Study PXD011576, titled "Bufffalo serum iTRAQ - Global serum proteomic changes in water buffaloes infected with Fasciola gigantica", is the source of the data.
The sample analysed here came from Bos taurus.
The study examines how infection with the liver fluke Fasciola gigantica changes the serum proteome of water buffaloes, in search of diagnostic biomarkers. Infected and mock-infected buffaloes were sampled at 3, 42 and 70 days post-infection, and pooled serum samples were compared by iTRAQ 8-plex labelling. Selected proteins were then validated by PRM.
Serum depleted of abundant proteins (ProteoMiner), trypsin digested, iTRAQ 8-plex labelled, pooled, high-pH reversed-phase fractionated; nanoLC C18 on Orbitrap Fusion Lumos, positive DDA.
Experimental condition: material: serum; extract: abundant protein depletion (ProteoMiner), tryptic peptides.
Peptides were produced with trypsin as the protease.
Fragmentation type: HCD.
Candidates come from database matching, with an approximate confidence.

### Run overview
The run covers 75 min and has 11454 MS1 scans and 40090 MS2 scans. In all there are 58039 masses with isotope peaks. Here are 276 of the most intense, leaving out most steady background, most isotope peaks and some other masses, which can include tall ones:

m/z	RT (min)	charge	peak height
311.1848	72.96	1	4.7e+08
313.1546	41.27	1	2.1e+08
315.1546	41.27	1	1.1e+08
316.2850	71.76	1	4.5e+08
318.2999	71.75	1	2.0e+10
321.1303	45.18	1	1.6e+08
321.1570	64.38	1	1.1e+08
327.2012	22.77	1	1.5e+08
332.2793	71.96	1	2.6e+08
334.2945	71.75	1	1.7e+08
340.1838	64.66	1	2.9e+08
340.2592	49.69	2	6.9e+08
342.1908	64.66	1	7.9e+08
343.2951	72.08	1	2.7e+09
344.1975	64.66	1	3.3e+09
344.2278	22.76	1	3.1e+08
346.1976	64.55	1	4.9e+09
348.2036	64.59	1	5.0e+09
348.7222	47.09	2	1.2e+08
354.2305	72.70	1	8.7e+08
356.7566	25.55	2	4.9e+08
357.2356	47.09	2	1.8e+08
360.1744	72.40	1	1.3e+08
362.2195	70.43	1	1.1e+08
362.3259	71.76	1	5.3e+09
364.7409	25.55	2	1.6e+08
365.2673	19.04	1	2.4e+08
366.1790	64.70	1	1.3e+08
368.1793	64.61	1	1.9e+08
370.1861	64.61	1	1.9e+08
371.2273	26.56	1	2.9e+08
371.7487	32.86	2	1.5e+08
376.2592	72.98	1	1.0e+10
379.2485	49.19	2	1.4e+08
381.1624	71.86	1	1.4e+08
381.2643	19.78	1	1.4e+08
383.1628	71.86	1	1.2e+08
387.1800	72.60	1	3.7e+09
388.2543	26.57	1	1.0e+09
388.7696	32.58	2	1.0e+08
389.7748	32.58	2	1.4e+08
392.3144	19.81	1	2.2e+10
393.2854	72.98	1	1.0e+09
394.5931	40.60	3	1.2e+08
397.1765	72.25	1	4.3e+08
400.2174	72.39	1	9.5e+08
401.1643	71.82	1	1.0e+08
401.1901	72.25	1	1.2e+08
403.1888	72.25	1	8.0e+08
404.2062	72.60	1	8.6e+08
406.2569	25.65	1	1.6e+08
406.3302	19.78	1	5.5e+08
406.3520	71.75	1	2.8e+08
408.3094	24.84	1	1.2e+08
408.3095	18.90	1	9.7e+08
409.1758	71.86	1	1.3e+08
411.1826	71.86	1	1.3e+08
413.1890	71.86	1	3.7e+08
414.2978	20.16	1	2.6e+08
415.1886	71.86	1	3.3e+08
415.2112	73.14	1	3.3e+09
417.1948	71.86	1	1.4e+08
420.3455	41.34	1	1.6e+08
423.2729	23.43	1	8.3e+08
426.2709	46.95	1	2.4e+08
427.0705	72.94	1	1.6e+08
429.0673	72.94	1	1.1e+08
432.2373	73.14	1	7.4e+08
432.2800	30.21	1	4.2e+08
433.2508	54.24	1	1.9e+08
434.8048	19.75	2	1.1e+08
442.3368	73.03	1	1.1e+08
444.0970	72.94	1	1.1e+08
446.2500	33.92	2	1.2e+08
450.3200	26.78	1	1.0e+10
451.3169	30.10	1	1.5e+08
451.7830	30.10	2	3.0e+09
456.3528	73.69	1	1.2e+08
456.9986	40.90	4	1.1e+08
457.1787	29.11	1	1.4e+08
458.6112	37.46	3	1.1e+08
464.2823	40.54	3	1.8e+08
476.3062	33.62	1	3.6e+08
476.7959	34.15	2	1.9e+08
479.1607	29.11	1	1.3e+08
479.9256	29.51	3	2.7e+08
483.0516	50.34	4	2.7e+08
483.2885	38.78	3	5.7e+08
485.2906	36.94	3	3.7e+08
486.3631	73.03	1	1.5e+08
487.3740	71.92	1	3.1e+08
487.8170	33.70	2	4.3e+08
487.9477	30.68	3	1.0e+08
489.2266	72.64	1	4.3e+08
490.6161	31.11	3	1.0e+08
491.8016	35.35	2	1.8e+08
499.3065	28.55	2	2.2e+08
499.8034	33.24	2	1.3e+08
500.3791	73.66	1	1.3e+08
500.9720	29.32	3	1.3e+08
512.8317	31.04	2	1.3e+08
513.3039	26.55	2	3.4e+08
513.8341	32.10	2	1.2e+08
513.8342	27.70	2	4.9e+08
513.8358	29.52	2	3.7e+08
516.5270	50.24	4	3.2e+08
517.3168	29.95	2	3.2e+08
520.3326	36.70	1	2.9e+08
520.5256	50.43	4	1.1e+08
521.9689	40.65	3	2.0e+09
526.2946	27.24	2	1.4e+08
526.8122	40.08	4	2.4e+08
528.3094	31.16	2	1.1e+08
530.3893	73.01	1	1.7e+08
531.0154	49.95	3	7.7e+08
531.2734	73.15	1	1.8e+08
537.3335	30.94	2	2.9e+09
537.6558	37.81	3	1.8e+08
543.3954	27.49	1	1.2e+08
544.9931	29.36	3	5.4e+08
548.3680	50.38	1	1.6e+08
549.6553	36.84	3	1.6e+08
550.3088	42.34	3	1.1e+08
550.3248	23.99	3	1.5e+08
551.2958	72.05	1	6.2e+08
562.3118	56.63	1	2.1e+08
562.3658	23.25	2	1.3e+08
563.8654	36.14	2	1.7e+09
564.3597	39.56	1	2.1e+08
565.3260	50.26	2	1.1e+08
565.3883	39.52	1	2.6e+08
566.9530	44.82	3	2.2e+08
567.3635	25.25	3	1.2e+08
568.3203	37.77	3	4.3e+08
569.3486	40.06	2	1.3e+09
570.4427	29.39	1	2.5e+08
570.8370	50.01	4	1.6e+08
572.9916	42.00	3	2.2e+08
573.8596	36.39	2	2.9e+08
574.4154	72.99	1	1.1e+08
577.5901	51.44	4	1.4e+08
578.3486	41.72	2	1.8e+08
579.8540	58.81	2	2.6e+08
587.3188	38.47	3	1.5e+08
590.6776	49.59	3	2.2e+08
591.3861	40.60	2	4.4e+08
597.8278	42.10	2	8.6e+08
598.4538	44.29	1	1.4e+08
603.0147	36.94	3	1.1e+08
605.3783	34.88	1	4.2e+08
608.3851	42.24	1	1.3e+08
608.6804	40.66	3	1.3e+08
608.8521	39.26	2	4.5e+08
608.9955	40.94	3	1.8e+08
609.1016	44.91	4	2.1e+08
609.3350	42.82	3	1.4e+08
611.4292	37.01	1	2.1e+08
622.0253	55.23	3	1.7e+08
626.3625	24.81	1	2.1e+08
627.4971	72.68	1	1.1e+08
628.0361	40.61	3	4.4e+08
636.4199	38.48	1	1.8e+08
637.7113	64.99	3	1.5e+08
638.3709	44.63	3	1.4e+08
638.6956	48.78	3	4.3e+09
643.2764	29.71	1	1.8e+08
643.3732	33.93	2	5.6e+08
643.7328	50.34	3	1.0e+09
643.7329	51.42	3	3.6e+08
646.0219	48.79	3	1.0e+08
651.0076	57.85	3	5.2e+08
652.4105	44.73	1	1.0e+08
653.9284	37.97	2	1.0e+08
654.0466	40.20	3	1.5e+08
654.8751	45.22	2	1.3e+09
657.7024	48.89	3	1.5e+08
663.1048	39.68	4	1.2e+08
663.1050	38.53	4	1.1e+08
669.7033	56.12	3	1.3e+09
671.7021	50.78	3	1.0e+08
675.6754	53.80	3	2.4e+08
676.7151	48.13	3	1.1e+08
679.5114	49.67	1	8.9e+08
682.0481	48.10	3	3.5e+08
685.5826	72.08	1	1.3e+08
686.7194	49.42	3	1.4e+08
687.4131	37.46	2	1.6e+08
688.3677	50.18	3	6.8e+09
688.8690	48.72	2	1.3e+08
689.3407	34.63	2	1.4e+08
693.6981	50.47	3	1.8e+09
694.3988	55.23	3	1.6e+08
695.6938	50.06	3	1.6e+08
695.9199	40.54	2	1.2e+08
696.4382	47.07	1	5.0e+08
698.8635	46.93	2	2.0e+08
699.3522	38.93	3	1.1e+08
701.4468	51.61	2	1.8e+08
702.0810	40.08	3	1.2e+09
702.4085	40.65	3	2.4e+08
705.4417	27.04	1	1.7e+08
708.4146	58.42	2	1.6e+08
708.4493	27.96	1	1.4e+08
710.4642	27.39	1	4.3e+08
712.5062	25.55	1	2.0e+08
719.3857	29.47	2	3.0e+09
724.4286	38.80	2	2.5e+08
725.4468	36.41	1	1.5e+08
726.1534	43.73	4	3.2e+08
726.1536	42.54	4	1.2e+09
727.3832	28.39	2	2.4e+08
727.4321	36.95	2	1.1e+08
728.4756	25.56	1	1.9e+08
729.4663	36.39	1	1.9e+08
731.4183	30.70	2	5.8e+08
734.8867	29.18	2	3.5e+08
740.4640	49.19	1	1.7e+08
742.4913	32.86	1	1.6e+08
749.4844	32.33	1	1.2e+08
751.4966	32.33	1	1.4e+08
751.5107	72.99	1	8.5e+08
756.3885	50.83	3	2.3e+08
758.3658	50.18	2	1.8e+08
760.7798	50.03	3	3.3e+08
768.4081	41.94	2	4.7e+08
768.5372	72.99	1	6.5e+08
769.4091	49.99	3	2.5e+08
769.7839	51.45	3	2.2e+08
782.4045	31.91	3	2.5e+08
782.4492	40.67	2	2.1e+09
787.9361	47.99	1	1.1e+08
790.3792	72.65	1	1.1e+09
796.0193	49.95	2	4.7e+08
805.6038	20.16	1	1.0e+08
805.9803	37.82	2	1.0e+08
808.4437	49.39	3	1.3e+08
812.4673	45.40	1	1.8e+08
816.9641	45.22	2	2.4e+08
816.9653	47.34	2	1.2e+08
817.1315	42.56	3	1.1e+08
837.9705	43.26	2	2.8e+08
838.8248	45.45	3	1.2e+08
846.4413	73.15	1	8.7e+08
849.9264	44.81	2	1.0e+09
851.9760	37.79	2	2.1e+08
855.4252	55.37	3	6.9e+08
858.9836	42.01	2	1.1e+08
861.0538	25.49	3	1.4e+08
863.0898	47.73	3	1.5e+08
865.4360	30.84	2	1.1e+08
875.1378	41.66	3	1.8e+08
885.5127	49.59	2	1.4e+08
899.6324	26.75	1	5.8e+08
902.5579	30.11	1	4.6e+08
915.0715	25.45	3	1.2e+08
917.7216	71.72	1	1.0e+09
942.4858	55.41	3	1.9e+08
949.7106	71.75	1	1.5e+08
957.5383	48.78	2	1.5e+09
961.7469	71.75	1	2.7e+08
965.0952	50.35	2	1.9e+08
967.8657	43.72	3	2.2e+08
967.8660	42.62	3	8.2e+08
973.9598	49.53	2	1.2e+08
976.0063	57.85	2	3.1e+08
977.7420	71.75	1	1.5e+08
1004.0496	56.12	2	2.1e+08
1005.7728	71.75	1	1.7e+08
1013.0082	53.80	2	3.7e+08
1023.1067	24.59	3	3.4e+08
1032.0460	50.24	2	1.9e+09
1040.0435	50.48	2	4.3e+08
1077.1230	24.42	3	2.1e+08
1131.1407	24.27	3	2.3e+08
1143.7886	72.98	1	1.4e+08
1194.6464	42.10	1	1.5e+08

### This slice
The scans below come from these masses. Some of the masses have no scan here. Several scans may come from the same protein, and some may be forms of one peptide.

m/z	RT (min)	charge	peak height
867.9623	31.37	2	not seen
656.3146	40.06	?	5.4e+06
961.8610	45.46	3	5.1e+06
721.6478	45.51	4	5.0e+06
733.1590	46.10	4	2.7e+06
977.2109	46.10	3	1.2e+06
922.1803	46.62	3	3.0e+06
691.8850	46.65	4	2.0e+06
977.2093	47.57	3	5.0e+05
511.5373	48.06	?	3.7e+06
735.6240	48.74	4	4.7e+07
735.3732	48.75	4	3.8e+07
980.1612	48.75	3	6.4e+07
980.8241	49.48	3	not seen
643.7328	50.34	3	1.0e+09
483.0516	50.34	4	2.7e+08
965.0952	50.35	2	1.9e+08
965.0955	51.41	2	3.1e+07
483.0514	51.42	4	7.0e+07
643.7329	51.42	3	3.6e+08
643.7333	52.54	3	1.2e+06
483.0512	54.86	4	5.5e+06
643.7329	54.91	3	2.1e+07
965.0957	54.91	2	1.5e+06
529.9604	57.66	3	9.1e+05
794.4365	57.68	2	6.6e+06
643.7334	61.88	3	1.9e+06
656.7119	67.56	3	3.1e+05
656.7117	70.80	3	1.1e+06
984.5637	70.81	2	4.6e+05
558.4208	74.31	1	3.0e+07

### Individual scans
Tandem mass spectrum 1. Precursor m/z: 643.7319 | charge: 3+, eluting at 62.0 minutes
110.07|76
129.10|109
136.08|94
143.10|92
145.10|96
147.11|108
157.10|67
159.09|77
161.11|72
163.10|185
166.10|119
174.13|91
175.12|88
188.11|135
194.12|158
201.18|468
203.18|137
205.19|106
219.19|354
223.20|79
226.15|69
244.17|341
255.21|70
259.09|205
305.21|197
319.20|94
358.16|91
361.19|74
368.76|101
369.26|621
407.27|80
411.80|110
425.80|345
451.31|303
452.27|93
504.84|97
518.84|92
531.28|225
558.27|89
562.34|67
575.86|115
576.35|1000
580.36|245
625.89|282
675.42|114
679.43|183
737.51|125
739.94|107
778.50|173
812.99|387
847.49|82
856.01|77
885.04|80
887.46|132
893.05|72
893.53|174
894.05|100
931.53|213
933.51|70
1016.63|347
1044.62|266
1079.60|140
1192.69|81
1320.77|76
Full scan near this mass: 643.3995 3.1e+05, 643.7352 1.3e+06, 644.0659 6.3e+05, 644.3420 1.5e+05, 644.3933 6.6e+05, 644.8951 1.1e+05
Top hit: (+304.21)-K(+304.21)IWDVVEK(+304.21) 99%
Protein: Complement C3 (C3, Q2UVX4, Bos taurus)
Ion assignments:
* 159.09 = W immonium
* 305.21 = cleaved tag
* 369.26 = b1^2+
* 425.80 = b2^2+
* 451.31 = y1
* 518.84 = b3^2+
* 562.34 = y2-18
* 576.35 = b4^2+
* 580.36 = y2
* 625.89 = b5^2+
* 675.42 = b6^2+
* 679.43 = y3
* 737.51 = b1
* 739.94 = b7^2+
* 778.50 = y4
* 893.53 = y5
* 1079.60 = y6
* 1192.69 = y7

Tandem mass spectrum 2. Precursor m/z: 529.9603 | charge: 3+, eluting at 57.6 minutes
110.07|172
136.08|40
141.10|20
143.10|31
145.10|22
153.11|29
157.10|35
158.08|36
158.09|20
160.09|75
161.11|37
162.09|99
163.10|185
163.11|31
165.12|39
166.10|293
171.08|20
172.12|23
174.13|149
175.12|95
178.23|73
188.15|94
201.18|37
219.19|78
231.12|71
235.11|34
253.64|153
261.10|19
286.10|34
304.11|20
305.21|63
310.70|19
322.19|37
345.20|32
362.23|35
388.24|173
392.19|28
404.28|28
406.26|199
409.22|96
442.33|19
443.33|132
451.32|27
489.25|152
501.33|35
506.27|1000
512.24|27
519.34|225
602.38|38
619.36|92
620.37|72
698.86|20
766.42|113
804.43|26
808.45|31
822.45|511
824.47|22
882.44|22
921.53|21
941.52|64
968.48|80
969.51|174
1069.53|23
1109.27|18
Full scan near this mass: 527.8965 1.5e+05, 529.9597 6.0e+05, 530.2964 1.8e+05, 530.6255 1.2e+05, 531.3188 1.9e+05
Top hit: (+304.21)-TITSDFIPSFR 99%
Protein: Complement C3 (C3, Q2UVX4, Bos taurus)
Ion assignments:
* 158.09 = y1-17
* 175.12 = y1
* 235.11 = int. SF
* 253.64 = y4^2+
* 286.10 = int. TSD-18
* 304.11 = int. TSD
* 322.19 = y2
* 392.19 = y3-17
* 406.26 = b1
* 409.22 = y3
* 489.25 = y4-17
* 501.33 = b2-18
* 506.27 = y4
* 519.34 = b2
* 602.38 = b3-18
* 619.36 = y5
* 766.42 = y6
* 804.43 = b5-18
* 822.45 = b5
* 941.52 = a6
* 968.48 = y8
* 969.51 = b6
* 1069.53 = y9

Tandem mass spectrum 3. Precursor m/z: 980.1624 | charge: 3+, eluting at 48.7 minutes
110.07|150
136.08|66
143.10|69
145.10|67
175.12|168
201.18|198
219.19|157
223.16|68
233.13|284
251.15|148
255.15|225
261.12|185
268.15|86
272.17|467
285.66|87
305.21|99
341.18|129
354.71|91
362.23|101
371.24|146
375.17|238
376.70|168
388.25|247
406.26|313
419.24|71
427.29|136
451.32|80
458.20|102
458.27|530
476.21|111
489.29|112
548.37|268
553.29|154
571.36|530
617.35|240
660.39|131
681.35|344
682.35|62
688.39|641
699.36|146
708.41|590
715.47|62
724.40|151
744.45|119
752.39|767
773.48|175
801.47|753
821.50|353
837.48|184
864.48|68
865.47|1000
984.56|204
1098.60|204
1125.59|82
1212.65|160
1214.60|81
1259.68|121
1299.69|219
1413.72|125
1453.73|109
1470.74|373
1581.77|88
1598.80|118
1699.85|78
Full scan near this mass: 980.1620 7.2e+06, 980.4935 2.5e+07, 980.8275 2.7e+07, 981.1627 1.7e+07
Top hit: (+304.21)-TM(+15.99)QALPYNTQGNSNNYLHLSVPR 99%
Protein: Complement C3 (C3, Q2UVX4, Bos taurus)
Ion assignments:
* 110.07 = H immonium
* 136.08 = Y immonium
* 175.12 = y1
* 223.16 = int. LH-28
* 233.13 = int. PY-28
* 251.15 = int. LH
* 255.15 = y2-17
* 261.12 = int. PY
* 272.17 = y2
* 305.21 = cleaved tag
* 354.71 = y6^2+
* 371.24 = y3
* 375.17 = int. PYN
* 406.26 = b1
* 458.27 = y4
* 476.21 = int. PYNT
* 489.29 = b2-64
* 553.29 = b2
* 571.36 = y5
* 617.35 = b3-64
* 681.35 = b3
* 688.39 = b4-64
* 708.41 = y6
* 724.40 = a4
* 752.39 = b4
* 801.47 = b5-64
* 821.50 = y7
* 837.48 = a5
* 865.47 = b5
* 984.56 = y8
* 1098.60 = y9
* 1125.59 = b7
* 1212.65 = y10
* 1299.69 = y11
* 1413.72 = y12
* 1453.73 = y13-17
* 1470.74 = y13
* 1581.77 = y14-17
* 1598.80 = y14
* 1699.85 = y15

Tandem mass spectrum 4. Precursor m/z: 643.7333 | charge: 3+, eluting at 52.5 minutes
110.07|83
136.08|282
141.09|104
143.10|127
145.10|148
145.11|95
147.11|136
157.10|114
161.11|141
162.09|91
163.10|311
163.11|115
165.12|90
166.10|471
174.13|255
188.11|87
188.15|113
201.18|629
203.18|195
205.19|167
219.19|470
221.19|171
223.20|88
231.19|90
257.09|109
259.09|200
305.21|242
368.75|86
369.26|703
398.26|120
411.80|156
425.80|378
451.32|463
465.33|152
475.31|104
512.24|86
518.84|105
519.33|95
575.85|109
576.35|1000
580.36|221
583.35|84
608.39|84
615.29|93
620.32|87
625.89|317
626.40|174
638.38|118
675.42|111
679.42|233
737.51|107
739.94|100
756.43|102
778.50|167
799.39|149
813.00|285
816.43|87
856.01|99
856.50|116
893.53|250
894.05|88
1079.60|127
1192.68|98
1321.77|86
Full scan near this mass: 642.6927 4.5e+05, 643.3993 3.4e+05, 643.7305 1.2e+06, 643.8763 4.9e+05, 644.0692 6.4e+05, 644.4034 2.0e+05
The same precursor as scan 1, but 9 min earlier. The peaks in common include that scan's b7^2+, y1, y2, y3, y4, y5, y6 and y7.
Top hit: (+304.21)-K(+304.21)IWDVVEK(+304.21) 99%
Protein: Complement C3 (C3, Q2UVX4, Bos taurus)
Ion assignments:
* 305.21 = cleaved tag
* 369.26 = b1^2+
* 425.80 = b2^2+
* 451.32 = y1
* 518.84 = b3^2+
* 576.35 = b4^2+
* 580.36 = y2
* 625.89 = b5^2+
* 675.42 = b6^2+
* 679.42 = y3
* 737.51 = b1
* 739.94 = b7^2+
* 778.50 = y4
* 893.53 = y5
* 1079.60 = y6
* 1192.68 = y7

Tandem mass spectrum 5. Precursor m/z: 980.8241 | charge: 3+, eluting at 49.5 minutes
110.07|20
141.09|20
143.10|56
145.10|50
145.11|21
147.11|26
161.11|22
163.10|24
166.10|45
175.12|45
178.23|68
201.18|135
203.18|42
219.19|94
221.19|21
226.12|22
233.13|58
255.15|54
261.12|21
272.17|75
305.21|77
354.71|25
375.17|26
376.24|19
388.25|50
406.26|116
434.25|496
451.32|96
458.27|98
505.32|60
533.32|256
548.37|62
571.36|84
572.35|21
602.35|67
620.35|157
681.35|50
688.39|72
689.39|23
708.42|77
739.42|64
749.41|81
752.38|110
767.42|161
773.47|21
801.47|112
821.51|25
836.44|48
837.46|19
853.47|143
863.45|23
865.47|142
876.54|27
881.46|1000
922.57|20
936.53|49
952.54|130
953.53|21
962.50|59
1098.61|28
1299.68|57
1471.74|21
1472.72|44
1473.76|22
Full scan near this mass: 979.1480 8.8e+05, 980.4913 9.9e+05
Top hit: (+304.21)-TM(+15.99)QALPYNTQGN(+0.98)SNNYLHLSVPR isolated at M+1 75% / (+304.21)-TM(+15.99)QALPYN(+0.98)TQGNSNNYLHLSVPR isolated at M+1 10%
Protein: Complement C3 (C3, Q2UVX4, Bos taurus), if the peptide is right
Ion assignments, assuming the first:
* 110.07 = H immonium
* 175.12 = y1
* 255.15 = y2-17
* 272.17 = y2
* 354.71 = y6^2+
* 406.26 = b1
* 458.27 = y4
* 571.36 = y5
* 681.35 = b3
* 688.39 = b4-64
* 708.42 = y6
* 752.38 = b4
* 821.51 = y7
* 865.47 = b5
* 1098.61 = y9
* 1299.68 = y11
* 1471.74 = y13

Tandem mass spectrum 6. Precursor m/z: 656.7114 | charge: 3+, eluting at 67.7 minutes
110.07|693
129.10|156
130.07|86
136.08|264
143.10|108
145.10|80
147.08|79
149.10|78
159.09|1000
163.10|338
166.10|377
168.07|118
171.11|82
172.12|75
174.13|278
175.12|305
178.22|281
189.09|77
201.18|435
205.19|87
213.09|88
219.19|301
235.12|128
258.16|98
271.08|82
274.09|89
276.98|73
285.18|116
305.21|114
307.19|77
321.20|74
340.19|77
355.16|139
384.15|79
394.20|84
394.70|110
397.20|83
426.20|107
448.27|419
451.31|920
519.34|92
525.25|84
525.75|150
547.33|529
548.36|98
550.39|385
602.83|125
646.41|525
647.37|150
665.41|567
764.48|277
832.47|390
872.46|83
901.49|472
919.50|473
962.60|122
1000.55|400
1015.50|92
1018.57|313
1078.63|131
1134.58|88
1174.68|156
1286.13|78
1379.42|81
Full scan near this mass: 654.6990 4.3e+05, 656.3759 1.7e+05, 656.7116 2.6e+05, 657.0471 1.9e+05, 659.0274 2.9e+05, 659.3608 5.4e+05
Top hit: (+304.21)-E(+14.02)VVADSVWVDVK(+304.21) 90%
Protein: Complement C3 (C3, Q2UVX4, Bos taurus)
Ion assignments:
* 159.09 = W immonium
* 171.11 = int. VA
* 448.27 = b1
* 451.31 = y1
* 519.34 = a2
* 547.33 = b2
* 550.39 = y2
* 646.41 = b3
* 665.41 = y3
* 764.48 = y4
* 832.47 = b5
* 901.49 = b6-18
* 919.50 = b6
* 1000.55 = b7-18
* 1018.57 = b7

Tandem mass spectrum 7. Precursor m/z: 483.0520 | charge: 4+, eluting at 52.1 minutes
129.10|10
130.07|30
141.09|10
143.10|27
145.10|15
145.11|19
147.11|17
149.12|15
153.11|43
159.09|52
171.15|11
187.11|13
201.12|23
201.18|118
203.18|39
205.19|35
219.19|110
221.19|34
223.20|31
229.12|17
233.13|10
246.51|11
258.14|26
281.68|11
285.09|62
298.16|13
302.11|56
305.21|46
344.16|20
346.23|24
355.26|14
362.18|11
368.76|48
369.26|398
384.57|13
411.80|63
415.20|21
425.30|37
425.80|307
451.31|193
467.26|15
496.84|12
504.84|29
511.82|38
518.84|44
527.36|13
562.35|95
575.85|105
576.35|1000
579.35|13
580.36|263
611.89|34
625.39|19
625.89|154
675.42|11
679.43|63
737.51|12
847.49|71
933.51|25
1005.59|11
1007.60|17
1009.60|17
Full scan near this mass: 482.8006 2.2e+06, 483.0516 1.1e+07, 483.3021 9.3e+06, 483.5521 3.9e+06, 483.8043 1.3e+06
Same neutral mass as scan 4, at another charge and at about the same time. Recurring here: scan 4's b2^2+, b3^2+, b4^2+, b5^2+, b6^2+, y1, y2 and y3.
Top hit: (+304.21)-K(+304.21)IWDVVEK(+304.21) 99%
Protein: Complement C3 (C3, Q2UVX4, Bos taurus)
Ion assignments:
* 159.09 = W immonium
* 201.12 = int. VE-28
* 229.12 = int. VE
* 281.68 = y2-18^2+
* 302.11 = int. WD
* 305.21 = cleaved tag
* 369.26 = b1^2+
* 415.20 = int. IWD
* 425.80 = b2^2+
* 451.31 = y1
* 518.84 = b3^2+
* 562.35 = y2-18
* 576.35 = b4^2+
* 580.36 = y2
* 625.89 = b5^2+
* 675.42 = b6^2+
* 679.43 = y3
* 737.51 = b1

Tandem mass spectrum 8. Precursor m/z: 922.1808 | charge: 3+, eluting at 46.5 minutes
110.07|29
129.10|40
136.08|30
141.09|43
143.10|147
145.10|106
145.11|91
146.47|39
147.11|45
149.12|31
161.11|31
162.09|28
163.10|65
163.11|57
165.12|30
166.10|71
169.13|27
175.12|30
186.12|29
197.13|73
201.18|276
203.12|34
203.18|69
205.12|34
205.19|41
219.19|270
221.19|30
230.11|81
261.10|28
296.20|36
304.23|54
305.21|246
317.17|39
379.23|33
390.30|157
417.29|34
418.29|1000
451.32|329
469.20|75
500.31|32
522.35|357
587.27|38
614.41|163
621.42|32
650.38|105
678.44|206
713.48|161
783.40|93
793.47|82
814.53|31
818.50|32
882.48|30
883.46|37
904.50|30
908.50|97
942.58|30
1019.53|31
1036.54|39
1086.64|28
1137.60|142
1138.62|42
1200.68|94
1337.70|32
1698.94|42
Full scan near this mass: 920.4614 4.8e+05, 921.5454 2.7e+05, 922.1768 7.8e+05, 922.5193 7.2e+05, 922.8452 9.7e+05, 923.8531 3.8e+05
Top hit: (+304.21)-IPVVTQGSNVQSLTQDDGVAK(+304.21) 99%
Protein: Complement C3 (C3, Q2UVX4, Bos taurus)
Ion assignments:
* 169.13 = int. PV-28
* 197.13 = int. PV
* 230.11 = int. TQ
* 296.20 = int. PVV
* 305.21 = cleaved tag
* 390.30 = a1
* 418.29 = b1
* 451.32 = y1
* 522.35 = y2
* 614.41 = b3
* 621.42 = y3
* 678.44 = y4
* 713.48 = b4
* 793.47 = y5
* 814.53 = b5
* 883.46 = y14^2+
* 908.50 = y6
* 942.58 = b6
* 1019.53 = y7-17
* 1036.54 = y7
* 1086.64 = b8
* 1137.60 = y8
* 1200.68 = b9

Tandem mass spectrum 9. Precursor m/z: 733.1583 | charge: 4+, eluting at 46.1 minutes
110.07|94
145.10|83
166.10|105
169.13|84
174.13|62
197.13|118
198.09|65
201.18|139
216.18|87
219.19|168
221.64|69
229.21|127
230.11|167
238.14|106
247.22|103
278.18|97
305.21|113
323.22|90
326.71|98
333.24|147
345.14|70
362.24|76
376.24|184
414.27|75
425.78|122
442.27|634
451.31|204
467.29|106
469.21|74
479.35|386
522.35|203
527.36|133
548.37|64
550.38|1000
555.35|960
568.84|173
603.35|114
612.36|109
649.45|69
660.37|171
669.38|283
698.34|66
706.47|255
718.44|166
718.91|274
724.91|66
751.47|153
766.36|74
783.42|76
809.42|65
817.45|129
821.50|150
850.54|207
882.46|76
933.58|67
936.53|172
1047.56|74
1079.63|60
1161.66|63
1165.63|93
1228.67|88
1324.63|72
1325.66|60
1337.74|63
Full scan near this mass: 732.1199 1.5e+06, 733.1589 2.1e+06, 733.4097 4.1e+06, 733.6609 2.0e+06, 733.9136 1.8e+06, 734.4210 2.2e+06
Top hit: no confident match

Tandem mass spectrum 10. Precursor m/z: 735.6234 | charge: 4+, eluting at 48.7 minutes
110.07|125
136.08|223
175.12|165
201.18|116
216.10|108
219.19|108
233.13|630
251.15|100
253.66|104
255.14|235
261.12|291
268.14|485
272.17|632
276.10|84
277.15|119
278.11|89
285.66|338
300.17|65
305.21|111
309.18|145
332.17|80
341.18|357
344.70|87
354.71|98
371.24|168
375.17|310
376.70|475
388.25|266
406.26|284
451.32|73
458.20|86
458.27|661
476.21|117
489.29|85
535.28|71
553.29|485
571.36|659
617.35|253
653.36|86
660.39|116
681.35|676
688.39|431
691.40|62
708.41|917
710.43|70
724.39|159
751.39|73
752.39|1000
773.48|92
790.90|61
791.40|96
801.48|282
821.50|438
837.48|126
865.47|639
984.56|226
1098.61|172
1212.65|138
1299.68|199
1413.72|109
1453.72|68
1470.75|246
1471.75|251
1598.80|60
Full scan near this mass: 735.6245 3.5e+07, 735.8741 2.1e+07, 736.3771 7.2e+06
Top hit: (+304.21)-TM(+15.99)QALPYNTQGNSNNYLHLSVPR isolated at M+1 95%
Protein: Complement C3 (C3, Q2UVX4, Bos taurus)
Ion assignments:
* 110.07 = H immonium
* 136.08 = Y immonium
* 175.12 = y1
* 216.10 = int. NT
* 233.13 = int. PY-28
* 251.15 = int. LH
* 255.14 = y2-17
* 261.12 = int. PY
* 272.17 = y2
* 276.10 = int. M(+15.99)Q
* 278.11 = int. YN
* 354.71 = y6^2+
* 371.24 = y3
* 375.17 = int. PYN
* 406.26 = b1
* 458.27 = y4
* 476.21 = int. PYNT
* 535.28 = b2-18
* 553.29 = b2
* 571.36 = y5
* 617.35 = b3-64
* 653.36 = a3
* 681.35 = b3
* 688.39 = b4-64
* 708.41 = y6
* 724.39 = a4
* 752.39 = b4
* 790.90 = y14-18^2+
* 791.40 = y14-17^2+
* 801.48 = b5-64
* 821.50 = y7
* 837.48 = a5
* 865.47 = b5
* 984.56 = y8
* 1098.61 = y9
* 1212.65 = y10
* 1299.68 = y11
* 1413.72 = y12
* 1453.72 = y13-17
* 1470.75 = y13
* 1471.75 = y13 isotope
* 1598.80 = y14

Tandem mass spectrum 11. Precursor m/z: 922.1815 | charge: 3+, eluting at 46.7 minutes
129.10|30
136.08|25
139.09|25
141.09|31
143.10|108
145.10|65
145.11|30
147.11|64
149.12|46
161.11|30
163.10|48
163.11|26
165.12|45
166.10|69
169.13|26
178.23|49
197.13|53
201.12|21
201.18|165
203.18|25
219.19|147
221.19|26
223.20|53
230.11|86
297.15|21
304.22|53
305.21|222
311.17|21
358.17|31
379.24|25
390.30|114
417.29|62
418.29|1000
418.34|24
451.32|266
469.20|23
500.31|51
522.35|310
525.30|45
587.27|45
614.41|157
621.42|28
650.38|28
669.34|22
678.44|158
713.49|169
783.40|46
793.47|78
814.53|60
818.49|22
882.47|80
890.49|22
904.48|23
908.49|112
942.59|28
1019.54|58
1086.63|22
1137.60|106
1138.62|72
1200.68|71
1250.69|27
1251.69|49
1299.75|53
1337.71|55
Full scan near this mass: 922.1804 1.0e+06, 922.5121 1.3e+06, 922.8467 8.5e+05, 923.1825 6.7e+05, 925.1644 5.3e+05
The same precursor as scan 8 and at about the same time. Shared peaks include scan 8's b9, y1, y2, y3, y4, y5, y6 and y8.
Top hit: (+304.21)-IPVVTQGSNVQSLTQDDGVAK(+304.21) 99%
Protein: Complement C3 (C3, Q2UVX4, Bos taurus)
Ion assignments:
* 169.13 = int. PV-28
* 197.13 = int. PV
* 201.12 = int. VT
* 230.11 = int. TQ
* 305.21 = cleaved tag
* 358.17 = int. GSNV
* 390.30 = a1
* 418.29 = b1
* 451.32 = y1
* 522.35 = y2
* 525.30 = int. PVVTQ
* 614.41 = b3
* 621.42 = y3
* 678.44 = y4
* 713.49 = b4
* 793.47 = y5
* 814.53 = b5
* 890.49 = y6-18
* 908.49 = y6
* 942.59 = b6
* 1019.54 = y7-17
* 1086.63 = b8
* 1137.60 = y8
* 1200.68 = b9
* 1250.69 = y9
* 1299.75 = b10
* 1337.71 = y10

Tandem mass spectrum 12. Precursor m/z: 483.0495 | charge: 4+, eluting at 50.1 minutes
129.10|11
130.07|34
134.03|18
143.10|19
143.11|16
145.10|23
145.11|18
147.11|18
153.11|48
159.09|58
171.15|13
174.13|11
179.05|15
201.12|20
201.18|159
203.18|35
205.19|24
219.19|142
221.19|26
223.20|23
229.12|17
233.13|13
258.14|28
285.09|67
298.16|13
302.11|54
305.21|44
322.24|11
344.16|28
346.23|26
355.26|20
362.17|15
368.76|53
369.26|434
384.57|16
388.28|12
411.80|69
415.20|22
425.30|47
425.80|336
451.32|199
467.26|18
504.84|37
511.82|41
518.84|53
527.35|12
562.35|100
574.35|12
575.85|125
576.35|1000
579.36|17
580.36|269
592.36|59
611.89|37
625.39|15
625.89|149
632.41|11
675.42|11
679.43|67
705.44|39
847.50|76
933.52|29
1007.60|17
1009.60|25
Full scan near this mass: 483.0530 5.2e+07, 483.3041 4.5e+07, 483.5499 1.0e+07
The same neutral mass as scan 1, at another charge, but 12 min earlier. The peaks in common include scan 1's b2^2+, b3^2+, b4^2+, b5^2+, b6^2+, y1, y2 and y3.
Top hit: (+304.21)-K(+304.21)IWDVVEK(+304.21) 90%
Protein: Complement C3 (C3, Q2UVX4, Bos taurus)
Ion assignments:
* 159.09 = W immonium
* 201.12 = int. VE-28
* 229.12 = int. VE
* 302.11 = int. WD
* 305.21 = cleaved tag
* 369.26 = b1^2+
* 415.20 = int. IWD
* 425.80 = b2^2+
* 451.32 = y1
* 518.84 = b3^2+
* 562.35 = y2-18
* 576.35 = b4^2+
* 580.36 = y2
* 625.89 = b5^2+
* 675.42 = b6^2+
* 679.43 = y3

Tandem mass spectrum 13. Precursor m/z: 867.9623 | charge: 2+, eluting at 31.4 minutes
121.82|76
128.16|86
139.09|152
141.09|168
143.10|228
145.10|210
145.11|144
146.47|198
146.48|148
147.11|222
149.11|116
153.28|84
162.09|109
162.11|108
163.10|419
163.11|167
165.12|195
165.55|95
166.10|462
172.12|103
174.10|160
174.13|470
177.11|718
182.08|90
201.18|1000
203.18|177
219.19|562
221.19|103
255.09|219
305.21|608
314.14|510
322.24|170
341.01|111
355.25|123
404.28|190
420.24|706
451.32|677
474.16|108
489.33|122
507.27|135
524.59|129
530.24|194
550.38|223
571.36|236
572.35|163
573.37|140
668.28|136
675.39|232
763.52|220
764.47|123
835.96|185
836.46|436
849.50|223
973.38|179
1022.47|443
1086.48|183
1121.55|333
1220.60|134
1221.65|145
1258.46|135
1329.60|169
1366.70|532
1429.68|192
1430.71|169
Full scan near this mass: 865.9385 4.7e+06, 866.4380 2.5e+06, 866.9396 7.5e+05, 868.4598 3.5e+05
Top hit: [+304.2054]-DSC[+58.0055]M[+15.9949]GTLVVK[+304.2054] 85%
Protein: Complement C3 (C3, Q2UVX4, Bos taurus)
Ion assignments:
* 305.21 = cleaved tag
* 420.24 = b1
* 451.32 = y1
* 507.27 = b2
* 550.38 = y2
* 668.28 = b3
* 835.96 = precursor-64^2+
* 973.38 = b6
* 1022.47 = b7-64
* 1086.48 = b7
* 1220.60 = b9-64

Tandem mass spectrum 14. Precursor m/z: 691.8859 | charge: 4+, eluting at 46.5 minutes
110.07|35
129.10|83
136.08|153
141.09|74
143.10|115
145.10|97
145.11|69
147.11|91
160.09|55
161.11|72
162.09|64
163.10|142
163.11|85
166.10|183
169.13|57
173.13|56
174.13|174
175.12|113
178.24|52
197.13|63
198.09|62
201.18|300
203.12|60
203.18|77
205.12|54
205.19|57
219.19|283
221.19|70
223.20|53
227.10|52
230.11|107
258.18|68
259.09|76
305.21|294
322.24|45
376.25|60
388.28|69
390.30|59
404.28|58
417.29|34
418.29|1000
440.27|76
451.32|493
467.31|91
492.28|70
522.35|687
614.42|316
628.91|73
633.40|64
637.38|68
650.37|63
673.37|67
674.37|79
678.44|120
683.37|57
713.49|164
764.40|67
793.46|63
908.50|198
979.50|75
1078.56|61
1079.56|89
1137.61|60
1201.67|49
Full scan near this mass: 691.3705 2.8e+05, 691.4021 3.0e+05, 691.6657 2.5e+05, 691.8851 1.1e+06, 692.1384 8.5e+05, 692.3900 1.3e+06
The same neutral mass as scan 8, in a different charge state and at about the same time. Shared peaks include scan 8's b3, b4, y1, y2, y4, y5, y6 and y8.
Top hit: (+304.21)-IPVVTQGSNVQSLTQDDGVAK(+304.21) 90%
Protein: Complement C3 (C3, Q2UVX4, Bos taurus)
Ion assignments:
* 305.21 = cleaved tag
* 390.30 = a1
* 418.29 = b1
* 451.32 = y1
* 522.35 = y2
* 614.42 = b3
* 678.44 = y4
* 713.49 = b4
* 793.46 = y5
* 908.50 = y6
* 1137.61 = y8

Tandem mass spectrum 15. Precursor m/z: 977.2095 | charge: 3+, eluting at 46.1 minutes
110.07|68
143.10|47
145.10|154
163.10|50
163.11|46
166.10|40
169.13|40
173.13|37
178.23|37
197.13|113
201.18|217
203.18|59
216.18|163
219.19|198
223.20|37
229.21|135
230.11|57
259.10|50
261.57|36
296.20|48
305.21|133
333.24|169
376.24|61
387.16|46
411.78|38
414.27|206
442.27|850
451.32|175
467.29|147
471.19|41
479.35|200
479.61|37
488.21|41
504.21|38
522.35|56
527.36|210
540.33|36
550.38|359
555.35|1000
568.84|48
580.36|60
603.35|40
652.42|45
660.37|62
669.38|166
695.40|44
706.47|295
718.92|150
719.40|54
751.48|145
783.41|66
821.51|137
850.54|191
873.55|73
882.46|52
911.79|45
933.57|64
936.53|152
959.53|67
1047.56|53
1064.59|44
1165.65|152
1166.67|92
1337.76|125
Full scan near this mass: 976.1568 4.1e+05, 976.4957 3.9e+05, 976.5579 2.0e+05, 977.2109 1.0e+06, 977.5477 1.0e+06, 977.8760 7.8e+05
Top hit: no reliable match

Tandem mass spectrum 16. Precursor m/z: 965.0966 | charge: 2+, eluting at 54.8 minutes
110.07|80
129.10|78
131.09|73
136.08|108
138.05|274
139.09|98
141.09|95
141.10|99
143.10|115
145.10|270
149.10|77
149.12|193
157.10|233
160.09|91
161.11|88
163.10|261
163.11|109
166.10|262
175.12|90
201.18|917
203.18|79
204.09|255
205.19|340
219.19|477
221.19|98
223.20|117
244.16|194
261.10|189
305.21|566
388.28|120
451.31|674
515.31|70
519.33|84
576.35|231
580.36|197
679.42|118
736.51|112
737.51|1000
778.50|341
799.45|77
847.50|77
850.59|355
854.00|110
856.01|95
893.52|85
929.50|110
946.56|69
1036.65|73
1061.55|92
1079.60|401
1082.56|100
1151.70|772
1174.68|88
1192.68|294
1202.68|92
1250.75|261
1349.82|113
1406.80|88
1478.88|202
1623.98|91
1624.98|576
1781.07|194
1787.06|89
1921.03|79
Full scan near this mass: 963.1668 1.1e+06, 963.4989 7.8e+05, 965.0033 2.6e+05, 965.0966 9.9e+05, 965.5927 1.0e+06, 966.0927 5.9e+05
The same neutral mass as scan 7, in a different charge state, but 3 min later. Shared peaks include that scan's b1, b4^2+, y1, y2 and y3.
Top hit: (+304.21)-K(+304.21)IWDVVEK(+304.21) 99%
Protein: Complement C3 (C3, Q2UVX4, Bos taurus)
Ion assignments:
* 305.21 = cleaved tag
* 451.31 = y1
* 576.35 = b4^2+
* 580.36 = y2
* 679.42 = y3
* 737.51 = b1
* 778.50 = y4
* 850.59 = b2
* 893.52 = y5
* 1079.60 = y6
* 1151.70 = b4
* 1174.68 = y7-18
* 1192.68 = y7
* 1250.75 = b5
* 1349.82 = b6
* 1478.88 = b7

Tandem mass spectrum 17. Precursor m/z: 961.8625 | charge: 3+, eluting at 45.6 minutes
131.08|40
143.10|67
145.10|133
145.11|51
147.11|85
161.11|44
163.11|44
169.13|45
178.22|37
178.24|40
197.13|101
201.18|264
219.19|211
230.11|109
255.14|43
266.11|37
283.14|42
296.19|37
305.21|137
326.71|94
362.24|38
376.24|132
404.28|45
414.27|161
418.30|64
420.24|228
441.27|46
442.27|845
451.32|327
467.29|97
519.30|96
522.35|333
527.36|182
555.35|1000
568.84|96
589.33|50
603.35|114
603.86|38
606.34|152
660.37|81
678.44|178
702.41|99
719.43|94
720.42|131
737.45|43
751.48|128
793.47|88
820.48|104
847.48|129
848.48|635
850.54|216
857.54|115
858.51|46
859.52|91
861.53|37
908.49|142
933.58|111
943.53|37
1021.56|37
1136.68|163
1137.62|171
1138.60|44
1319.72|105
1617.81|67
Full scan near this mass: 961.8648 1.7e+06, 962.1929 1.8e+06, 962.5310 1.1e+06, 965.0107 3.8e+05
Against scan 11, the neutral mass is about 119.04 Da heavier. The peaks in common include scan 11's y1, y2, y4, y5 and y6. Shifted by that mass: scan 11's b9 to 1319.72 (b10 here).
Top hit: (+304.21)-HIPVVTQGS(-18.01)NVQSLTQDDGVAK(+304.21) 85%
Protein: Complement C3 (C3, Q2UVX4, Bos taurus)
Ion assignments:
* 169.13 = int. PV-28
* 197.13 = int. PV
* 230.11 = int. TQ
* 283.14 = int. S(-18.01)NV
* 296.19 = int. PVV
* 305.21 = cleaved tag
* 326.71 = b3^2+
* 376.24 = b4^2+
* 414.27 = a1
* 442.27 = b1
* 451.32 = y1
* 467.29 = b6-18^2+
* 522.35 = y2
* 527.36 = a2
* 555.35 = b2
* 568.84 = b8^2+
* 603.35 = b9^2+
* 660.37 = b10^2+
* 678.44 = y4
* 751.48 = b4
* 793.47 = y5
* 850.54 = b5
* 908.49 = y6
* 933.58 = b6-18
* 1136.68 = b8
* 1319.72 = b10

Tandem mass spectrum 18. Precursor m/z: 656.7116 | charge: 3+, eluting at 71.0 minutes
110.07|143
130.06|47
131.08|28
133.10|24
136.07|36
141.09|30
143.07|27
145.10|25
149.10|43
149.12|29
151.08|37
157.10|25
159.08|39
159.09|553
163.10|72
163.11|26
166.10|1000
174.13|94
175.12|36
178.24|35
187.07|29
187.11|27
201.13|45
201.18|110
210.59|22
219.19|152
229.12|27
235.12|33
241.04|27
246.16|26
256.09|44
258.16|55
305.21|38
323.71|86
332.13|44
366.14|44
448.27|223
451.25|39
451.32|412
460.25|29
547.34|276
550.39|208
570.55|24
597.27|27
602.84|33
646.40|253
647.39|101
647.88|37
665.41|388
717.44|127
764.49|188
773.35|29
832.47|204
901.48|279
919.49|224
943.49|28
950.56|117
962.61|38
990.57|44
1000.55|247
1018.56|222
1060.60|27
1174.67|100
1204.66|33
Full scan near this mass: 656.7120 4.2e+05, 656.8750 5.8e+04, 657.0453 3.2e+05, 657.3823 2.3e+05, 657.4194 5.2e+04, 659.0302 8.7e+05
The same precursor as scan 6, but 3 min later. Shared peaks include scan 6's b3, b5, b6, b7, y1, y2, y3 and y4.
Top hit: (+304.21)-E(+14.02)VVADSVWVDVK(+304.21) 90%
Protein: Complement C3 (C3, Q2UVX4, Bos taurus)
Ion assignments:
* 159.09 = W immonium
* 187.07 = int. AD
* 305.21 = cleaved tag
* 448.27 = b1
* 451.32 = y1
* 547.34 = b2
* 550.39 = y2
* 646.40 = b3
* 647.39 = y3-18
* 665.41 = y3
* 717.44 = b4
* 764.49 = y4
* 832.47 = b5
* 901.48 = b6-18
* 919.49 = b6
* 950.56 = y5
* 990.57 = a7
* 1000.55 = b7-18
* 1018.56 = b7
* 1204.66 = b8

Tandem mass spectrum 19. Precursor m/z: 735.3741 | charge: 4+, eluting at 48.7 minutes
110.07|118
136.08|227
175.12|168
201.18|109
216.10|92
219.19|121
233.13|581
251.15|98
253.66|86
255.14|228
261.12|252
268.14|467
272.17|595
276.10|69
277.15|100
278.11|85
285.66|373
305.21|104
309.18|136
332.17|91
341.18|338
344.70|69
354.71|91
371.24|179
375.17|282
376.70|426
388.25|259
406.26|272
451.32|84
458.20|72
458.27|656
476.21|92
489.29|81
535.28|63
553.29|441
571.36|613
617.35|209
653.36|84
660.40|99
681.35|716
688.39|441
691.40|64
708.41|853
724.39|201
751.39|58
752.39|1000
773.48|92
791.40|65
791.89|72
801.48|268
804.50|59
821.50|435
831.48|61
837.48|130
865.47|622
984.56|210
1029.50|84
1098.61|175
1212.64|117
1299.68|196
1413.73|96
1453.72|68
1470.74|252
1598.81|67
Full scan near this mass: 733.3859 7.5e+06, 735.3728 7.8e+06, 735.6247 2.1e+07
The same neutral mass as scan 3, at another charge and at about the same time. Recurring here: that scan's y7, y8, y9, y10, y11, y12, y13 and y14.
Top hit: (+304.21)-TM(+15.99)QALPYNTQGNSNNYLHLSVPR 99%
Protein: Complement C3 (C3, Q2UVX4, Bos taurus)
Ion assignments:
* 110.07 = H immonium
* 136.08 = Y immonium
* 175.12 = y1
* 216.10 = int. NT
* 233.13 = int. PY-28
* 251.15 = int. LH
* 255.14 = y2-17
* 261.12 = int. PY
* 272.17 = y2
* 276.10 = int. M(+15.99)Q
* 278.11 = int. YN
* 305.21 = cleaved tag
* 354.71 = y6^2+
* 371.24 = y3
* 375.17 = int. PYN
* 406.26 = b1
* 458.27 = y4
* 476.21 = int. PYNT
* 535.28 = b2-18
* 553.29 = b2
* 571.36 = y5
* 617.35 = b3-64
* 653.36 = a3
* 681.35 = b3
* 688.39 = b4-64
* 708.41 = y6
* 724.39 = a4
* 752.39 = b4
* 791.40 = y14-17^2+
* 801.48 = b5-64
* 821.50 = y7
* 837.48 = a5
* 865.47 = b5
* 984.56 = y8
* 1098.61 = y9
* 1212.64 = y10
* 1299.68 = y11
* 1413.73 = y12
* 1453.72 = y13-17
* 1470.74 = y13
* 1598.81 = y14

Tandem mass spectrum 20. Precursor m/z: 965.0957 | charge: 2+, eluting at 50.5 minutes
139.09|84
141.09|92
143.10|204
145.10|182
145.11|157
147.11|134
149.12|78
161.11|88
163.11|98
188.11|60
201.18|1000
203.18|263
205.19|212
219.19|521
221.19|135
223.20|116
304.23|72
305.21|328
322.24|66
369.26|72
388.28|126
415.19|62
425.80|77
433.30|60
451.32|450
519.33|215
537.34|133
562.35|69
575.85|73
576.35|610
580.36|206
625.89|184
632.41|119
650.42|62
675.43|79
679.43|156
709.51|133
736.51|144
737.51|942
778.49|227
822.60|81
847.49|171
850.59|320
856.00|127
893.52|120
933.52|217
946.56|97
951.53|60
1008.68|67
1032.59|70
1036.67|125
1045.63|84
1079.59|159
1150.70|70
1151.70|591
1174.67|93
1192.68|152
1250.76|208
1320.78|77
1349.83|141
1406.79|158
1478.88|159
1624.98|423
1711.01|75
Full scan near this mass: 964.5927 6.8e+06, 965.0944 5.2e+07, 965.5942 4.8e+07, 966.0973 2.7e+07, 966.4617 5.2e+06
The same neutral mass as scan 4, in a different charge state, but 2 min earlier. The peaks in common include that scan's b6^2+, y1, y2, y3, y4, y5, y6 and y7.
Top hit: (+304.21)-K(+304.21)IWDVVEK(+304.21) 99%
Protein: Complement C3 (C3, Q2UVX4, Bos taurus)
Ion assignments:
* 305.21 = cleaved tag
* 415.19 = int. IWD
* 433.30 = y1-18
* 451.32 = y1
* 562.35 = y2-18
* 576.35 = b4^2+
* 580.36 = y2
* 625.89 = b5^2+
* 675.43 = b6^2+
* 679.43 = y3
* 709.51 = a1
* 737.51 = b1
* 778.49 = y4
* 822.60 = a2
* 850.59 = b2
* 893.52 = y5
* 1008.68 = a3
* 1036.67 = b3
* 1079.59 = y6
* 1151.70 = b4
* 1174.67 = y7-18
* 1192.68 = y7
* 1250.76 = b5
* 1349.83 = b6
* 1478.88 = b7

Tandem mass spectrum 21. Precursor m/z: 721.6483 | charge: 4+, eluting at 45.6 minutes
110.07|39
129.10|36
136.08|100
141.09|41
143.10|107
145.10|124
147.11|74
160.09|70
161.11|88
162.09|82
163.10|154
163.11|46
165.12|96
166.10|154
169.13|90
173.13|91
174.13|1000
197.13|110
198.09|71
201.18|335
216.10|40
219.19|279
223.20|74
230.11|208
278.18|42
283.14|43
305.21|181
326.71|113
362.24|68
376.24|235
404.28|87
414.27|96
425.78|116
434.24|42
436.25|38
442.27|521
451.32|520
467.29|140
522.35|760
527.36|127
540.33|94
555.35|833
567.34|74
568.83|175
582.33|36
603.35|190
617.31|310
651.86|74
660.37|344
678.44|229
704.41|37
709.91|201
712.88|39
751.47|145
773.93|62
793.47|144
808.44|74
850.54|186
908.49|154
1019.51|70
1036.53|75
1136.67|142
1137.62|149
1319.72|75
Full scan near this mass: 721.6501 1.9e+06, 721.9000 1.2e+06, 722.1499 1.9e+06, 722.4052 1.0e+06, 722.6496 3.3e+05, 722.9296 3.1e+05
The same neutral mass as scan 17, at another charge and at about the same time. Recurring here: that scan's b9^2+, b10, b10^2+, y1, y2, y4, y5 and y6.
Top hit: (+304.21)-HIPVVTQGS(-18.01)NVQSLTQDDGVAK(+304.21) 90%
Protein: Complement C3 (C3, Q2UVX4, Bos taurus)
Ion assignments:
* 110.07 = H immonium
* 169.13 = int. PV-28
* 197.13 = int. PV
* 198.09 = int. QS-18
* 216.10 = int. QS
* 230.11 = int. TQ
* 278.18 = b2^2+
* 305.21 = cleaved tag
* 326.71 = b3^2+
* 376.24 = b4^2+
* 414.27 = a1
* 425.78 = b5^2+
* 442.27 = b1
* 451.32 = y1
* 467.29 = b6-18^2+
* 522.35 = y2
* 527.36 = a2
* 540.33 = b7^2+
* 555.35 = b2
* 568.83 = b8^2+
* 603.35 = b9^2+
* 651.86 = b10-17^2+
* 660.37 = b10^2+
* 678.44 = y4
* 709.91 = b11^2+
* 751.47 = b4
* 773.93 = b12^2+
* 793.47 = y5
* 808.44 = b13-18^2+
* 850.54 = b5
* 908.49 = y6
* 1019.51 = y7-17
* 1036.53 = y7
* 1136.67 = b8
* 1137.62 = y8
* 1319.72 = b10

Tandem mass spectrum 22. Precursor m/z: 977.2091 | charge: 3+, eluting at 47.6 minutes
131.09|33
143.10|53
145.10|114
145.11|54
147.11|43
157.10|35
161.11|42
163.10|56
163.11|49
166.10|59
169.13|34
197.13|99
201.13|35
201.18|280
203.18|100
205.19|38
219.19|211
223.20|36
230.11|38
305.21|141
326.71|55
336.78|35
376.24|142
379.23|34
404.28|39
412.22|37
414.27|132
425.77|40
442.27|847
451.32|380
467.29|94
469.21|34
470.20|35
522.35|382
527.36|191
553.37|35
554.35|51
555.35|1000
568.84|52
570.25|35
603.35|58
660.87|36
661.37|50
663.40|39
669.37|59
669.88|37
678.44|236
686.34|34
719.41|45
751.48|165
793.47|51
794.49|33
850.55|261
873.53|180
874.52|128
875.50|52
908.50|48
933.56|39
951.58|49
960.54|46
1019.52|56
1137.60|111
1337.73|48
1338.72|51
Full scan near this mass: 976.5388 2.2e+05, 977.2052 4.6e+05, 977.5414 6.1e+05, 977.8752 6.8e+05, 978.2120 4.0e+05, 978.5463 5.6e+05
Top hit: none found

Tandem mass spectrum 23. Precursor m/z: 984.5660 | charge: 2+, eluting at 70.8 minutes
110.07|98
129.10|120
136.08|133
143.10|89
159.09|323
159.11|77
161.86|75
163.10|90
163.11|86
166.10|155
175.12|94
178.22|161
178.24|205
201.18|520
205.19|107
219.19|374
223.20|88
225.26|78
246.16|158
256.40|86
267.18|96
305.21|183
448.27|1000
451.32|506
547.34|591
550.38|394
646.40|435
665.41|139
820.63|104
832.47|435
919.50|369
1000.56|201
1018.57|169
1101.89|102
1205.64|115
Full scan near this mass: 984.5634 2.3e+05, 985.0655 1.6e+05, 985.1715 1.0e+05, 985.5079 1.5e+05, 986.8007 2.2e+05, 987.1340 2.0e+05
The same neutral mass as scan 18, at another charge and at about the same time. The peaks in common include that scan's b2, b3, b5, b6, b7, y1, y2 and y3.
Top hit: (+304.21)-E(+14.02)VVADSVWVDVK(+304.21) 90%
Protein: Complement C3 (C3, Q2UVX4, Bos taurus)
Ion assignments:
* 159.09 = W immonium
* 305.21 = cleaved tag
* 448.27 = b1
* 451.32 = y1
* 547.34 = b2
* 550.38 = y2
* 646.40 = b3
* 665.41 = y3
* 832.47 = b5
* 919.50 = b6
* 1000.56 = b7-18
* 1018.57 = b7

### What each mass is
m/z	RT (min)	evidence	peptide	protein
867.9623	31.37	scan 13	[+304.2054]-DSC[+58.0055]M[+15.9949]GTLVVK[+304.2054]	C3
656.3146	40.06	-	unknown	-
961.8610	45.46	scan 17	(+304.21)-HIPVVTQGS(-18.01)NVQSLTQDDGVAK(+304.21)	C3
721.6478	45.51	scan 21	(+304.21)-HIPVVTQGS(-18.01)NVQSLTQDDGVAK(+304.21)	C3
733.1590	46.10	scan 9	unknown	-
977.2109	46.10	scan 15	unknown	-
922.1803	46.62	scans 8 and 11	(+304.21)-IPVVTQGSNVQSLTQDDGVAK(+304.21)	C3
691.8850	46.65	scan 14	(+304.21)-IPVVTQGSNVQSLTQDDGVAK(+304.21)	C3
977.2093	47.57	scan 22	unknown	-
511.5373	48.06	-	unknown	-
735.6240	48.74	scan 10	(+304.21)-TM(+15.99)QALPYNTQGNSNNYLHLSVPR isolated at M+1	C3
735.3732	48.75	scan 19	(+304.21)-TM(+15.99)QALPYNTQGNSNNYLHLSVPR	C3
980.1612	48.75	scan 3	(+304.21)-TM(+15.99)QALPYNTQGNSNNYLHLSVPR	C3
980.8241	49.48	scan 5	(+304.21)-TM(+15.99)QALPYNTQGN(+0.98)SNNYLHLSVPR isolated at M+1 (uncertain)	C3, if the peptide is right
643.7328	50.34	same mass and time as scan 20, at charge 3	(+304.21)-K(+304.21)IWDVVEK(+304.21)	C3
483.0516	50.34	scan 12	(+304.21)-K(+304.21)IWDVVEK(+304.21)	C3
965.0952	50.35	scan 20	(+304.21)-K(+304.21)IWDVVEK(+304.21)	C3
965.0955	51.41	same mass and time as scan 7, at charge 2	(+304.21)-K(+304.21)IWDVVEK(+304.21)	C3
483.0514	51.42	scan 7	(+304.21)-K(+304.21)IWDVVEK(+304.21)	C3
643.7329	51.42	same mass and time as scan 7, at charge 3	(+304.21)-K(+304.21)IWDVVEK(+304.21)	C3
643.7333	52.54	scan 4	(+304.21)-K(+304.21)IWDVVEK(+304.21)	C3
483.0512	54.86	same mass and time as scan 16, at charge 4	(+304.21)-K(+304.21)IWDVVEK(+304.21)	C3
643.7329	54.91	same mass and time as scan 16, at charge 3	(+304.21)-K(+304.21)IWDVVEK(+304.21)	C3
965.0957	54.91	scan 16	(+304.21)-K(+304.21)IWDVVEK(+304.21)	C3
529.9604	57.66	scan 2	(+304.21)-TITSDFIPSFR	C3
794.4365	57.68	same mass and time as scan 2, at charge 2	(+304.21)-TITSDFIPSFR	C3
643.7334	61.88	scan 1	(+304.21)-K(+304.21)IWDVVEK(+304.21)	C3
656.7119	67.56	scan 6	(+304.21)-E(+14.02)VVADSVWVDVK(+304.21)	C3
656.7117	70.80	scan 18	(+304.21)-E(+14.02)VVADSVWVDVK(+304.21)	C3
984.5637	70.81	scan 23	(+304.21)-E(+14.02)VVADSVWVDVK(+304.21)	C3
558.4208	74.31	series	probably an ethoxylated polymer, in a series 44.026 Da apart in neutral mass	-

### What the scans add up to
- Scans 1, 2, 3, 4, 6, 7, 8, 10, 11, 12, 13, 14, 16, 17, 18, 19, 20, 21 and 23: 7 peptides of Complement C3 (C3, Q2UVX4, Bos taurus). These scans cover residues 385-406, 438-460, 518-528, 543-564 and 613-620 of its 1661 residues. Scan 5 may belong here too.